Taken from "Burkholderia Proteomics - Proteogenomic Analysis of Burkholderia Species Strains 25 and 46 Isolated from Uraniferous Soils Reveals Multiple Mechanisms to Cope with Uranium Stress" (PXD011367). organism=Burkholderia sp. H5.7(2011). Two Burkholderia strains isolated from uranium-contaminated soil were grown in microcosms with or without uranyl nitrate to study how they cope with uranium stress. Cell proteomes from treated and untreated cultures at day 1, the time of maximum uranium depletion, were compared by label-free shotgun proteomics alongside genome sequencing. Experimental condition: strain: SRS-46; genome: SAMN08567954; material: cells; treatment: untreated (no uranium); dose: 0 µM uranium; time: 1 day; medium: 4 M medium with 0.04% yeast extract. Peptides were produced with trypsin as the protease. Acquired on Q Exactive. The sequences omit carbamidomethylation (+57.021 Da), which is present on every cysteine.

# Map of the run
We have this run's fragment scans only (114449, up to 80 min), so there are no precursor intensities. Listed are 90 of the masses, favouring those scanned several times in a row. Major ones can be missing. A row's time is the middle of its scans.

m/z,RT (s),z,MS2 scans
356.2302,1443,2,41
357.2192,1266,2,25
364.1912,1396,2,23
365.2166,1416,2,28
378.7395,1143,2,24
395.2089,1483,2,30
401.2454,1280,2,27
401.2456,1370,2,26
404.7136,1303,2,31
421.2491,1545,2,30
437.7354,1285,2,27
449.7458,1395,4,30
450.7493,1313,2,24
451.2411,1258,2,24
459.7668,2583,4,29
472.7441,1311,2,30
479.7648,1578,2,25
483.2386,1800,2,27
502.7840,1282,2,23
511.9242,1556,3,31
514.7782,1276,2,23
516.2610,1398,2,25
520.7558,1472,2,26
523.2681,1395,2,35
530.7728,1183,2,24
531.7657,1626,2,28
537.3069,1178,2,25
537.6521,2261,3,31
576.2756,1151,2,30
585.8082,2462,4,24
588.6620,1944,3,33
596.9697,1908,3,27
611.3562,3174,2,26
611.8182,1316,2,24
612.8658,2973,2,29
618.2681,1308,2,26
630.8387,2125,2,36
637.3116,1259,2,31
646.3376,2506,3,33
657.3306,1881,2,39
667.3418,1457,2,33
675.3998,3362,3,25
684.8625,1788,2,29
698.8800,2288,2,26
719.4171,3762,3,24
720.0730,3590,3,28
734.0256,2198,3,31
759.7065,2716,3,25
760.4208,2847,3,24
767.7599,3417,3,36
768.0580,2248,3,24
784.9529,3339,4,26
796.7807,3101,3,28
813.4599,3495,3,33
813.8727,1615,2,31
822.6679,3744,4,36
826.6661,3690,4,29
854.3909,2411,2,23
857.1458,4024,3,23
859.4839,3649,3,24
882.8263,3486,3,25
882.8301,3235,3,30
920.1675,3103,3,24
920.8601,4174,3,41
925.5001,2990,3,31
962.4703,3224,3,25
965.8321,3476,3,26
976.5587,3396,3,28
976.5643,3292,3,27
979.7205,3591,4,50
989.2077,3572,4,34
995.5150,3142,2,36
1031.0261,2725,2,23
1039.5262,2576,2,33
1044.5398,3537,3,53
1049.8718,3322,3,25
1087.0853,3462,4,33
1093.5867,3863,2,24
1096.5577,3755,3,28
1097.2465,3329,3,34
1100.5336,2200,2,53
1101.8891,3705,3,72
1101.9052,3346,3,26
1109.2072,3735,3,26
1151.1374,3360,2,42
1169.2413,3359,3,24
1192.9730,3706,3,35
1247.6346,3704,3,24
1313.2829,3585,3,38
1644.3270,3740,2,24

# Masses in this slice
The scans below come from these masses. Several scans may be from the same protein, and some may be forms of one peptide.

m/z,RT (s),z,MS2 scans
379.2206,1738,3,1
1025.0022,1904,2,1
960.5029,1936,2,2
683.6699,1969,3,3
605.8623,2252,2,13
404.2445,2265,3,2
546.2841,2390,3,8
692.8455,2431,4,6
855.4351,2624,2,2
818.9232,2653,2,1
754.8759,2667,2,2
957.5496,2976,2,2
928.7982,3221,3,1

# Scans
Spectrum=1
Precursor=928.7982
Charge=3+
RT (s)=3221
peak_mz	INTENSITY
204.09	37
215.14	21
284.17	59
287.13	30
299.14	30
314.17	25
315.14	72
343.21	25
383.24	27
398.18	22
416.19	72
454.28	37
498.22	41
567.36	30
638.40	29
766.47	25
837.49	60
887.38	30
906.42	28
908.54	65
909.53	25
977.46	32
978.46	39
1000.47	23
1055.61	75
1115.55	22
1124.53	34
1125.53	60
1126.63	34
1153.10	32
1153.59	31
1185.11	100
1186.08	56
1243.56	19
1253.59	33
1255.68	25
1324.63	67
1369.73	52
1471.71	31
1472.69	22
Sequence: AGWTPGDLDLM(+15.99)EINEAFAAQALAVHK [0.98]
Source protein: Acetyl-CoA C-acetyltransferase (DPR02_04500, A0AAQ0JLY2, Burkholderia cepacia)
Peaks accounted for: 284.17: y2+; 315.14: b3+; 383.24: y3+; 398.18: b4-H2O+; 416.19: b4+; 454.28: y4+; 498.22: int PGDLD; 567.36: y5+; 638.40: y6+; 766.47: y7+; 837.49: y8+; 908.54: y9+; 1055.61: y10+; 1126.63: y11+; 1153.10: y22-CH4SO++; 1185.11: y22++; 1255.68: y12+; 1369.73: y13+
Likely co-fragmented peptide: ELAAFAQFASDLDEATR (2+, m/z 927.95): 314.17: b3+; 906.42: y8+; 977.46: y9+; 1124.53: y10+

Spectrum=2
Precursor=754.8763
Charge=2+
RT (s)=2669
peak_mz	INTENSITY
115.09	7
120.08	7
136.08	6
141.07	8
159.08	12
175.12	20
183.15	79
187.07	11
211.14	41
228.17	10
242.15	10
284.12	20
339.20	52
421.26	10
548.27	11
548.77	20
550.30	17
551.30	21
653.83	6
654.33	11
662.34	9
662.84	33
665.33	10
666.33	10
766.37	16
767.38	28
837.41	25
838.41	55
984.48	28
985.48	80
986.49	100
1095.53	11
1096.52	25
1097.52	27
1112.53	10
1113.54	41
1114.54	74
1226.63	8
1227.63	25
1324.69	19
Sequence: GEPLQFATDEFVR [0.99]
Source protein: Acetyl-CoA C-acetyltransferase (DPR02_04500, A0AAQ0JLY2, Burkholderia cepacia)
Peaks accounted for: 120.08: imm. F; 159.08: a2+; 175.12: y1+; 187.07: b2+; 284.12: b3+; 339.20: int PLQ; 421.26: y3+; 550.30: y4+; 665.33: y5+; 766.37: y6+; 837.41: y7+; 984.48: y8+; 1112.53: y9+

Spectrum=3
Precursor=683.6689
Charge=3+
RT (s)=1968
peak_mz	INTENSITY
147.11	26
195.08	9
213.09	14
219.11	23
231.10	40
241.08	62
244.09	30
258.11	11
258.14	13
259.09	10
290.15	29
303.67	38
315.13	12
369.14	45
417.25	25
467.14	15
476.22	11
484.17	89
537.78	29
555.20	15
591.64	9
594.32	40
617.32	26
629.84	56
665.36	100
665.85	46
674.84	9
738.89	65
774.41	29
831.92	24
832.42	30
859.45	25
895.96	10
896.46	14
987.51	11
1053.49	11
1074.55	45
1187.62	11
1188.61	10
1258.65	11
Sequence: EEQDAFAALSQNKAEAAQK [0.99]
Source protein: Acetyl-CoA C-acetyltransferase (DPR02_04500, A0AAQ0JLY2, Burkholderia cepacia)
Peaks accounted for: 147.11: y1+; 219.11: int AF; 231.10: a2+; 241.08: b2-H2O+; 244.09: int QD; 258.11: int EQ; 258.14: y2-NH3+; 259.09: b2+; 290.15: int AFA; 315.13: int QDA; 369.14: b3-H2O+; 417.25: y4+; 484.17: b4-H2O+; 537.78: y10++; 555.20: b5-H2O+; 594.32: y11++; 617.32: y6+; 629.84: y12++; 665.36: y13++; 738.89: y14++; 774.41: y15++; 831.92: y16++; 832.42: y16++ isotope; 859.45: y8+; 895.96: y17++; 896.46: y17++ isotope; 987.51: y9+; 1074.55: y10+; 1187.62: y11+

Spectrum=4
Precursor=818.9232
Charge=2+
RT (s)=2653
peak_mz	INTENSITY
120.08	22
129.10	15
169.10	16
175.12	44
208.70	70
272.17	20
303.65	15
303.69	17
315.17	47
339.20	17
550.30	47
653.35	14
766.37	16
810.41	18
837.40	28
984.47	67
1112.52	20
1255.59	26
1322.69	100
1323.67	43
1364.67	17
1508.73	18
Relative to scan 2, this peptide measures about 128.09 Da heavier. The peaks in common include that scan's y1+, y4+, y6+, y7+, y8+ and y9+. Moved by the same mass: that scan's b2+ to 315.17 (b3+ here).
Sequence: KGEPLQFATDEFVR [0.99]
Source protein: Acetyl-CoA C-acetyltransferase (DPR02_04500, A0AAQ0JLY2, Burkholderia cepacia)
Peaks accounted for: 120.08: imm. F; 169.10: b2-NH3+; 175.12: y1+; 315.17: b3+; 339.20: int PLQ; 550.30: y4+; 653.35: b6+; 766.37: y6+; 810.41: precursor-NH3++; 837.40: y7+; 984.47: y8+; 1112.52: y9+; 1322.69: y11+; 1508.73: y13+

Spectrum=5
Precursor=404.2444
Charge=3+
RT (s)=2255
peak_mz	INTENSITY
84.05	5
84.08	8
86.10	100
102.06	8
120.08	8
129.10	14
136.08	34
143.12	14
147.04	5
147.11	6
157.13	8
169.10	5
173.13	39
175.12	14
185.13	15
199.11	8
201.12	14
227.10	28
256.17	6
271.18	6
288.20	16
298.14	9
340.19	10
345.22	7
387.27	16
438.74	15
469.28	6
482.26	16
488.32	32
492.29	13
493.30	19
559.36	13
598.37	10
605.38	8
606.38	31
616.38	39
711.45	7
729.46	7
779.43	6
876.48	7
Sequence: IAAPELGATVIR [0.99]
Source protein: Acetyl-CoA C-acetyltransferase (DPR02_04500, A0AAQ0JLY2, Burkholderia cepacia)
Peaks accounted for: 84.05: imm. E-H2O; 86.10: imm. L/I; 102.06: imm. E; 157.13: a2+; 169.10: int AP; 173.13: int TV-CO; 175.12: y1+; 185.13: b2+; 199.11: int PE-CO; 201.12: int TV; 227.10: int PE; 256.17: b3+; 271.18: y2-NH3+; 288.20: y2+; 298.14: int APE; 340.19: int PEL; 387.27: y3+; 469.28: y9-H2O++; 482.26: b5+; 488.32: y4+; 559.36: y5+; 598.37: y6-H2O+; 616.38: y6+; 711.45: y7-H2O+; 729.46: y7+

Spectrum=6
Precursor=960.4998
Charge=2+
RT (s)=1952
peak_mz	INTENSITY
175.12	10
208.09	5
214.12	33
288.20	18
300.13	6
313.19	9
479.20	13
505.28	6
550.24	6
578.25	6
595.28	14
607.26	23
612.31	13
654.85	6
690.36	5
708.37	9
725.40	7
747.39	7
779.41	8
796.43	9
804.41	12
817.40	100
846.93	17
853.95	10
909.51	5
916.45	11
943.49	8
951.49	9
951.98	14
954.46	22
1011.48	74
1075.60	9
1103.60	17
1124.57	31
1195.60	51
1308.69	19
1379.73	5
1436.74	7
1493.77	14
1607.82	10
Sequence: VNVNGGAIAIGHPIGASGCR [0.99]
Source protein: Acetyl-CoA C-acetyltransferase (DPR02_04500, A0AAQ0JLY2, Burkholderia cepacia)
Peaks accounted for: 175.12: y1+; 214.12: b2+; 300.13: int NGGA; 313.19: b3+; 479.20: y4+; 550.24: y5+; 595.28: b7-NH3+; 607.26: y6+; 612.31: b7+; 654.85: y13++; 690.36: y14++; 708.37: b8-NH3+; 725.40: b8+; 747.39: y16++; 779.41: b9-NH3+; 796.43: b9+; 804.41: y17++; 817.40: y8+; 853.95: y18++; 909.51: b10+; 951.49: precursor-H2O++; 951.98: precursor-NH3++; 954.46: y9+; 1011.48: y10+; 1075.60: a12+; 1103.60: b12+; 1124.57: y11+; 1195.60: y12+; 1308.69: y13+; 1379.73: y14+; 1436.74: y15+; 1493.77: y16+; 1607.82: y17+

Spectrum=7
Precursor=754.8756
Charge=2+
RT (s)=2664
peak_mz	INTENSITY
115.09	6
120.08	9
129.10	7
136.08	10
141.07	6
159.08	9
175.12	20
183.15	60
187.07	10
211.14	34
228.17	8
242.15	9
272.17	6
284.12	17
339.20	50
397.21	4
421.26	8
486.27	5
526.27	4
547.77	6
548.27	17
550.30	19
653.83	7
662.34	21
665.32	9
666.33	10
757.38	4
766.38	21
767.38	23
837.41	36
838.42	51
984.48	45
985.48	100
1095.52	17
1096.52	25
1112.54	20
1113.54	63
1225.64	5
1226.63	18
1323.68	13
Same precursor as scan 2 and at about the same time. Recurring here: that scan's y1+, y3+, y4+, y5+, y6+, y7+, y8+ and y9+.
Sequence: GEPLQFATDEFVR [0.99]
Source protein: Acetyl-CoA C-acetyltransferase (DPR02_04500, A0AAQ0JLY2, Burkholderia cepacia)
Peaks accounted for: 120.08: imm. F; 159.08: a2+; 175.12: y1+; 187.07: b2+; 284.12: b3+; 339.20: int PLQ; 397.21: b4+; 421.26: y3+; 486.27: int PLQF; 547.77: y9-H2O++; 550.30: y4+; 665.32: y5+; 766.38: y6+; 837.41: y7+; 984.48: y8+; 1095.52: y9-NH3+; 1112.54: y9+

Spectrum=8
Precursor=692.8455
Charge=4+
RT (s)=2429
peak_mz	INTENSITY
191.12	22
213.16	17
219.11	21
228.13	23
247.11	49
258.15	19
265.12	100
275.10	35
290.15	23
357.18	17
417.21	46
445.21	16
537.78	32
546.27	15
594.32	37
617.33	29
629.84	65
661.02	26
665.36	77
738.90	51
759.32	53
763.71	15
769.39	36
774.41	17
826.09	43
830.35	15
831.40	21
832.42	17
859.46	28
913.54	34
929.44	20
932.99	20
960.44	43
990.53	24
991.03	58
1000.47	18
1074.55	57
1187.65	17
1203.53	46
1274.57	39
Relative to scan 3, this peptide measures about 719.37 Da heavier. Shared peaks include scan 3's y8+, y10+, y10++, y11++, y12++, y13++, y14++ and y15++.
Sequence: EYGITREEQDAFAALSQNKAEAAQK [0.90]
Source protein: Acetyl-CoA C-acetyltransferase (DPR02_04500, A0AAQ0JLY2, Burkholderia cepacia)
Peaks accounted for: 191.12: int AF-CO; 219.11: int AF; 258.15: y2-NH3+; 265.12: a2+; 275.10: b2-H2O+; 290.15: int AFA; 445.21: b4-H2O+; 537.78: y10++; 594.32: y11++; 617.33: y6+; 629.84: y12++; 665.36: y13++; 738.90: y14++; 769.39: y21+++; 774.41: y15++; 826.09: y23+++; 831.40: b7-H2O+; 859.46: y8+; 960.44: b8-H2O+; 1074.55: y10+; 1203.53: b10-H2O+; 1274.57: b11-H2O+

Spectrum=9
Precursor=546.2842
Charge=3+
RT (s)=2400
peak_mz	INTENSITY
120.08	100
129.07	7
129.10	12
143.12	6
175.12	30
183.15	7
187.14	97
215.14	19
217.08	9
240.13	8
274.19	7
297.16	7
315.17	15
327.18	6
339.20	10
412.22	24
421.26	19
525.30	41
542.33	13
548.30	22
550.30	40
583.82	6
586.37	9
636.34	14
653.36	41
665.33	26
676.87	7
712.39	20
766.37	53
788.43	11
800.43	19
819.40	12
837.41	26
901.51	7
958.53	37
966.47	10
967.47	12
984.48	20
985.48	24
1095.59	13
The same neutral mass as scan 4, at another charge, but 4 min earlier. The peaks in common include that scan's b3+, b6+, y1+, y4+, y6+, y7+ and y8+.
Sequence: KGEPLQFATDEFVR [0.99]
Source protein: Acetyl-CoA C-acetyltransferase (DPR02_04500, A0AAQ0JLY2, Burkholderia cepacia)
Peaks accounted for: 120.08: imm. F; 175.12: y1+; 217.08: int TD; 274.19: y2+; 297.16: b3-H2O+; 315.17: b3+; 327.18: b6++; 339.20: int PLQ; 412.22: b4+; 421.26: y3+; 525.30: b5+; 550.30: y4+; 636.34: b6-NH3+; 653.36: b6+; 665.33: y5+; 766.37: y6+; 800.43: b7+; 819.40: y7-H2O+; 837.41: y7+; 966.47: y8-H2O+; 967.47: y8-H2O+ isotope; 984.48: y8+; 985.48: y8+ isotope

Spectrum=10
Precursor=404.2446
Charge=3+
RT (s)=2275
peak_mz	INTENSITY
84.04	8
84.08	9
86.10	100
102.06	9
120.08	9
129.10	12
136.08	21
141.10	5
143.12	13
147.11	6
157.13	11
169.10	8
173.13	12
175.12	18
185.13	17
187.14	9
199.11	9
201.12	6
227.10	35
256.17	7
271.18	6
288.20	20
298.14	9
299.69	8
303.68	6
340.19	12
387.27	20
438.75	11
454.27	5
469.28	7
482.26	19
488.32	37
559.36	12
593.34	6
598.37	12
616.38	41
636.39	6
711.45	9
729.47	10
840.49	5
The same precursor as scan 5 and at about the same time. Shared peaks include that scan's b5+, y1+, y2+, y3+, y4+, y5+, y6+ and y7+.
Sequence: IAAPELGATVIR [0.99]
Source protein: Acetyl-CoA C-acetyltransferase (DPR02_04500, A0AAQ0JLY2, Burkholderia cepacia)
Peaks accounted for: 84.04: imm. E-H2O; 86.10: imm. L/I; 102.06: imm. E; 141.10: int AP-CO; 157.13: a2+; 169.10: int AP; 173.13: int TV-CO; 175.12: y1+; 185.13: b2+; 199.11: int PE-CO; 201.12: int TV; 227.10: int PE; 256.17: b3+; 271.18: y2-NH3+; 288.20: y2+; 298.14: int APE; 299.69: y6-H2O++; 340.19: int PEL; 387.27: y3+; 454.27: a5+; 469.28: y9-H2O++; 482.26: b5+; 488.32: y4+; 559.36: y5+; 598.37: y6-H2O+; 616.38: y6+; 711.45: y7-H2O+; 729.47: y7+; 840.49: y8-H2O+

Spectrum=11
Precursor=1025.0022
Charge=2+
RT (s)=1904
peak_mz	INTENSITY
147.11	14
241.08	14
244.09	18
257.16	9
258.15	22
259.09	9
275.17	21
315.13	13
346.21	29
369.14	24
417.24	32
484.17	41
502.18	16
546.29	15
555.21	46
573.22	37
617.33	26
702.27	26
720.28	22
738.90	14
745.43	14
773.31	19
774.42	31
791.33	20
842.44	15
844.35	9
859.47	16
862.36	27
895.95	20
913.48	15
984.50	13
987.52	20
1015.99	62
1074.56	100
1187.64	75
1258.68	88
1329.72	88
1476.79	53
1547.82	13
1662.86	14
The same neutral mass as scan 3, in a different charge state. Shared peaks include that scan's y6+, y8+, y9+, y10+, y11+, y14++, y15++ and y17++.
Sequence: EEQDAFAALSQNKAEAAQK [0.99]
Source protein: Acetyl-CoA C-acetyltransferase (DPR02_04500, A0AAQ0JLY2, Burkholderia cepacia)
Peaks accounted for: 147.11: y1+; 241.08: b2-H2O+; 244.09: int QD; 257.16: y2-H2O+; 258.15: y2-NH3+; 259.09: b2+; 275.17: y2+; 315.13: int QDA; 346.21: y3+; 369.14: b3-H2O+; 417.24: y4+; 484.17: b4-H2O+; 502.18: b4+; 546.29: y5+; 555.21: b5-H2O+; 573.22: b5+; 617.33: y6+; 702.27: b6-H2O+; 720.28: b6+; 738.90: y14++; 745.43: y7+; 773.31: b7-H2O+; 774.42: y15++; 791.33: b7+; 842.44: y8-NH3+; 844.35: b8-H2O+; 859.47: y8+; 862.36: b8+; 895.95: y17++; 987.52: y9+; 1015.99: precursor-H2O++; 1074.56: y10+; 1187.64: y11+; 1258.68: y12+; 1329.72: y13+; 1476.79: y14+; 1547.82: y15+; 1662.86: y16+

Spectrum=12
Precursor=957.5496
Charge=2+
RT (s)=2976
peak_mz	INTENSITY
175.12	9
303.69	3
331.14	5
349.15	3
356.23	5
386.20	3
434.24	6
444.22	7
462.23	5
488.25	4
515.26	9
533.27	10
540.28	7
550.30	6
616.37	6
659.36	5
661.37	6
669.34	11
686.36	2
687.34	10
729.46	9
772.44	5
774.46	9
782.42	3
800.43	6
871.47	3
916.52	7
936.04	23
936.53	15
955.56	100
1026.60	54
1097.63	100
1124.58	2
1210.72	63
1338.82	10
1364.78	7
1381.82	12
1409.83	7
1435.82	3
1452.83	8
Compared with scan 10, the neutral mass is about 703.37 Da heavier. Shared peaks include that scan's y1+, y6+ and y7+.
Sequence: FGGSLAK(+43.01)IAAPELGATVIR [0.90]
Source protein: Acetyl-CoA C-acetyltransferase (DPR02_04500, A0AAQ0JLY2, Burkholderia cepacia)
Peaks accounted for: 175.12: y1+; 331.14: b4-H2O+; 349.15: b4+; 356.23: int LAK(+43.01); 434.24: a5+; 444.22: b5-H2O+; 462.23: b5+; 515.26: b6-H2O+; 533.27: b6+; 616.37: y6+; 686.36: b7-H2O+; 687.34: b7-NH3+; 729.46: y7+; 800.43: b8-NH3+; 871.47: b9-NH3+; 955.56: y9+; 1026.60: y10+; 1097.63: y11+; 1210.72: y12+; 1364.78: y13-NH3+; 1381.82: y13+; 1435.82: y14-NH3+

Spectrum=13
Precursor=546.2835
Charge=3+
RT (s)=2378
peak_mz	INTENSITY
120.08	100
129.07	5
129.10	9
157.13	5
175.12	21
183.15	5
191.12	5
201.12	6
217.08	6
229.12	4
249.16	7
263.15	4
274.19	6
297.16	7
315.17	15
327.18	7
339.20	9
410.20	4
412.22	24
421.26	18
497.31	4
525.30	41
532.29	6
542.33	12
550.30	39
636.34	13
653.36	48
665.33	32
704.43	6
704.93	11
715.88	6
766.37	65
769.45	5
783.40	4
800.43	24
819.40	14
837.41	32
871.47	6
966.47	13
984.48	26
Same precursor as scan 9 and at about the same time. Shared peaks include scan 9's y1+, y2+, y3+, y4+, y5+, y6+, y7+ and y8+.
Sequence: KGEPLQFATDEFVR [0.99]
Source protein: Acetyl-CoA C-acetyltransferase (DPR02_04500, A0AAQ0JLY2, Burkholderia cepacia)
Peaks accounted for: 120.08: imm. F; 175.12: y1+; 217.08: int TD; 263.15: b5++; 274.19: y2+; 297.16: b3-H2O+; 315.17: b3+; 327.18: b6++; 339.20: int PLQ; 410.20: y7-H2O++; 412.22: b4+; 421.26: y3+; 497.31: a5+; 525.30: b5+; 532.29: y4-H2O+; 550.30: y4+; 636.34: b6-NH3+; 653.36: b6+; 665.33: y5+; 766.37: y6+; 783.40: b7-NH3+; 800.43: b7+; 819.40: y7-H2O+; 837.41: y7+; 871.47: b8+; 966.47: y8-H2O+; 984.48: y8+

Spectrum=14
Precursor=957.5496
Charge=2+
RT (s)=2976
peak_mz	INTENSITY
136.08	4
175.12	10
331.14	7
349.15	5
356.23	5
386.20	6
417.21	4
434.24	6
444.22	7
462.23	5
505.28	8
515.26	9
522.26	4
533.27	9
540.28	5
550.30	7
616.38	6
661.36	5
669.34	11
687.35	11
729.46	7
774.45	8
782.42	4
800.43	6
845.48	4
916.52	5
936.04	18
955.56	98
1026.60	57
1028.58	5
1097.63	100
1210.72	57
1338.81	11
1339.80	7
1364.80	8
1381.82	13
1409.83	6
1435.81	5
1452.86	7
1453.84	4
The same precursor as scan 12 and at about the same time. Recurring here: scan 12's y1+, y6+, y7+, y9+, y10+, y11+, y12+ and y13+.
Sequence: FGGSLAK(+43.01)IAAPELGATVIR [0.90]
Source protein: Acetyl-CoA C-acetyltransferase (DPR02_04500, A0AAQ0JLY2, Burkholderia cepacia)
Peaks accounted for: 175.12: y1+; 331.14: b4-H2O+; 349.15: b4+; 356.23: int LAK(+43.01); 434.24: a5+; 444.22: b5-H2O+; 462.23: b5+; 505.28: a6+; 515.26: b6-H2O+; 533.27: b6+; 616.38: y6+; 687.35: b7-NH3+; 729.46: y7+; 800.43: b8-NH3+; 955.56: y9+; 1026.60: y10+; 1097.63: y11+; 1210.72: y12+; 1364.80: y13-NH3+; 1381.82: y13+; 1452.86: y14+

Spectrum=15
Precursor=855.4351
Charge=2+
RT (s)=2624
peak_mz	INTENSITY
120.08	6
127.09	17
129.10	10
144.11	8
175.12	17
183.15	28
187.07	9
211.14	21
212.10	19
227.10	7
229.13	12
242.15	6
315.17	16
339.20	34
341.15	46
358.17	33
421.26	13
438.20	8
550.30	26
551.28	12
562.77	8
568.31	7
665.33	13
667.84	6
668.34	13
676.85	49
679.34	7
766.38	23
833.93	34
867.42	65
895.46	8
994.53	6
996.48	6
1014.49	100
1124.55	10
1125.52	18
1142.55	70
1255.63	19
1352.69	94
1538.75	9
Sequence: K(+43.01)GEPLQFTTDEFVR [0.80]; or (+43.01)-KGEPLQFTTDEFVR [0.10]
The peaks do not settle the modification site.
Source protein: a variant or close relative of Acetyl-CoA C-acetyltransferase (DPR02_04500, A0AAQ0JLY2, Burkholderia cepacia)
Peaks accounted for (first sequence): 120.08: imm. F; 144.11: a1+; 175.12: y1+; 183.15: int PL-CO; 187.07: int GE; 211.14: int PL; 212.10: b2-NH3+; 227.10: int EP; 229.13: b2+; 242.15: int LQ; 339.20: int PLQ; 341.15: b3-NH3+; 358.17: b3+; 421.26: y3+; 438.20: b4-NH3+; 550.30: y4+; 551.28: b5-NH3+; 562.77: y9-H2O++; 568.31: b5+; 665.33: y5+; 667.84: y11-H2O++; 668.34: y11-NH3++; 676.85: y11++; 679.34: b6-NH3+; 766.38: y6+; 867.42: y7+; 996.48: y8-H2O+; 1014.49: y8+; 1124.55: y9-H2O+; 1125.52: y9-NH3+; 1142.55: y9+; 1255.63: y10+; 1352.69: y11+; 1538.75: y13+

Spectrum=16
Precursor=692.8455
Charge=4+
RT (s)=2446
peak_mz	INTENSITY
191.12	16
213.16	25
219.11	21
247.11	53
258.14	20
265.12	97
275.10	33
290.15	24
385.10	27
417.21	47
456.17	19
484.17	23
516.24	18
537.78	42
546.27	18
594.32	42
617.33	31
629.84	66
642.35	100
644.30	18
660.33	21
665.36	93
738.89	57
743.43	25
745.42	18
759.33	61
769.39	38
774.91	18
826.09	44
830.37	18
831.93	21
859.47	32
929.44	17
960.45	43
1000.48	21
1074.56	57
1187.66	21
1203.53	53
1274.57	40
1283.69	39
Same precursor as scan 8 and at about the same time. Recurring here: that scan's y10+, y10++, y11++, y12++, y13++, y14++, y21+++ and y23+++.
Sequence: EYGITREEQDAFAALSQNKAEAAQK [0.90]
Source protein: Acetyl-CoA C-acetyltransferase (DPR02_04500, A0AAQ0JLY2, Burkholderia cepacia)
Peaks accounted for: 191.12: int AF-CO; 219.11: int AF; 258.14: y2-NH3+; 265.12: a2+; 275.10: b2-H2O+; 290.15: int AFA; 516.24: int TREE; 537.78: y10++; 594.32: y11++; 617.33: y6+; 629.84: y12++; 665.36: y13++; 738.89: y14++; 745.42: y7+; 769.39: y21+++; 826.09: y23+++; 831.93: y16++; 859.47: y8+; 960.45: b8-H2O+; 1074.56: y10+; 1203.53: b10-H2O+; 1274.57: b11-H2O+

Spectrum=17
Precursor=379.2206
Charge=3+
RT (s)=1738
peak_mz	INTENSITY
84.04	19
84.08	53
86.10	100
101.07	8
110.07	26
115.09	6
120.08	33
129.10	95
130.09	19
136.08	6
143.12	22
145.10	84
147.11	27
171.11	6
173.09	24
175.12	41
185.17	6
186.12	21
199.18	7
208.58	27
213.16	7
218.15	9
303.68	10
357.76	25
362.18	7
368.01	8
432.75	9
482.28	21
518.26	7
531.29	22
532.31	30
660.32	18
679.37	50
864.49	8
Sequence: TAVGKFGGSLAK [0.99]
Source protein: Acetyl-CoA C-acetyltransferase (DPR02_04500, A0AAQ0JLY2, Burkholderia cepacia)
Peaks accounted for: 84.08: imm. K-NH3; 86.10: imm. L/I; 120.08: imm. F; 129.10: y1-H2O+; 130.09: y1-NH3+; 143.12: int AV-CO; 145.10: a2+; 147.11: y1+; 171.11: int AV; 173.09: b2+; 186.12: int GK; 218.15: y2+; 432.75: y9++; 482.28: y10++; 532.31: y6+; 679.37: y7+; 864.49: y9+

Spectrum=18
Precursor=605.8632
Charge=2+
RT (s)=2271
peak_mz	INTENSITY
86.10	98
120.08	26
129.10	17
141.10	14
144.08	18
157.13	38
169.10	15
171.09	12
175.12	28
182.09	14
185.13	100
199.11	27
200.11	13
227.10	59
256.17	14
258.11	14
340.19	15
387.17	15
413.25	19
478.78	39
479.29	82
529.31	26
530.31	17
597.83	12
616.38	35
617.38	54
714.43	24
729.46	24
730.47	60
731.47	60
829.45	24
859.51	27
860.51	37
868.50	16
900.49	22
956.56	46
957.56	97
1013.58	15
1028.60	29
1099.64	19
Same neutral mass as scan 10, in a different charge state and at about the same time. Shared peaks include that scan's b2+, b3+, y1+, y6+ and y7+.
Sequence: IAAPELGATVIR [0.90]
Source protein: Acetyl-CoA C-acetyltransferase (DPR02_04500, A0AAQ0JLY2, Burkholderia cepacia)
Peaks accounted for: 86.10: imm. L/I; 157.13: a2+; 175.12: y1+; 185.13: b2+; 256.17: b3+; 340.19: int PEL; 616.38: y6+; 729.46: y7+

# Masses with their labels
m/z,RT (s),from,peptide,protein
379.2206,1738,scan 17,TAVGKFGGSLAK,Acetyl-CoA C-acetyltransferase (A0AAQ0JLY2)
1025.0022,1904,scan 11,EEQDAFAALSQNKAEAAQK,Acetyl-CoA C-acetyltransferase (A0AAQ0JLY2)
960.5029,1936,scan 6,VNVNGGAIAIGHPIGASGCR,Acetyl-CoA C-acetyltransferase (A0AAQ0JLY2)
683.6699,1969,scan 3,EEQDAFAALSQNKAEAAQK,Acetyl-CoA C-acetyltransferase (A0AAQ0JLY2)
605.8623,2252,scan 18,IAAPELGATVIR,Acetyl-CoA C-acetyltransferase (A0AAQ0JLY2)
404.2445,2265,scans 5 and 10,IAAPELGATVIR,Acetyl-CoA C-acetyltransferase (A0AAQ0JLY2)
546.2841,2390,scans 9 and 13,KGEPLQFATDEFVR,Acetyl-CoA C-acetyltransferase (A0AAQ0JLY2)
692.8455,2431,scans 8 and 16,EYGITREEQDAFAALSQNKAEAAQK,Acetyl-CoA C-acetyltransferase (A0AAQ0JLY2)
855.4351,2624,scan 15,K(+43.01)GEPLQFTTDEFVR (site uncertain),a variant or close relative of Acetyl-CoA C-acetyltransferase (A0AAQ0JLY2)
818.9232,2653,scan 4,KGEPLQFATDEFVR,Acetyl-CoA C-acetyltransferase (A0AAQ0JLY2)
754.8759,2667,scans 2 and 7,GEPLQFATDEFVR,Acetyl-CoA C-acetyltransferase (A0AAQ0JLY2)
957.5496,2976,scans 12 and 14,FGGSLAK(+43.01)IAAPELGATVIR,Acetyl-CoA C-acetyltransferase (A0AAQ0JLY2)
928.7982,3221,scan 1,AGWTPGDLDLM(+15.99)EINEAFAAQALAVHK,Acetyl-CoA C-acetyltransferase (A0AAQ0JLY2)

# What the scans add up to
- Scans 1, 2, 3, 4, 5, 6, 7, 8, 9, 10, 11, 12, 13, 14, 15, 16, 17 and 18: 10 peptides of Acetyl-CoA C-acetyltransferase (DPR02_04500, A0AAQ0JLY2, Burkholderia cepacia) or of its close relatives.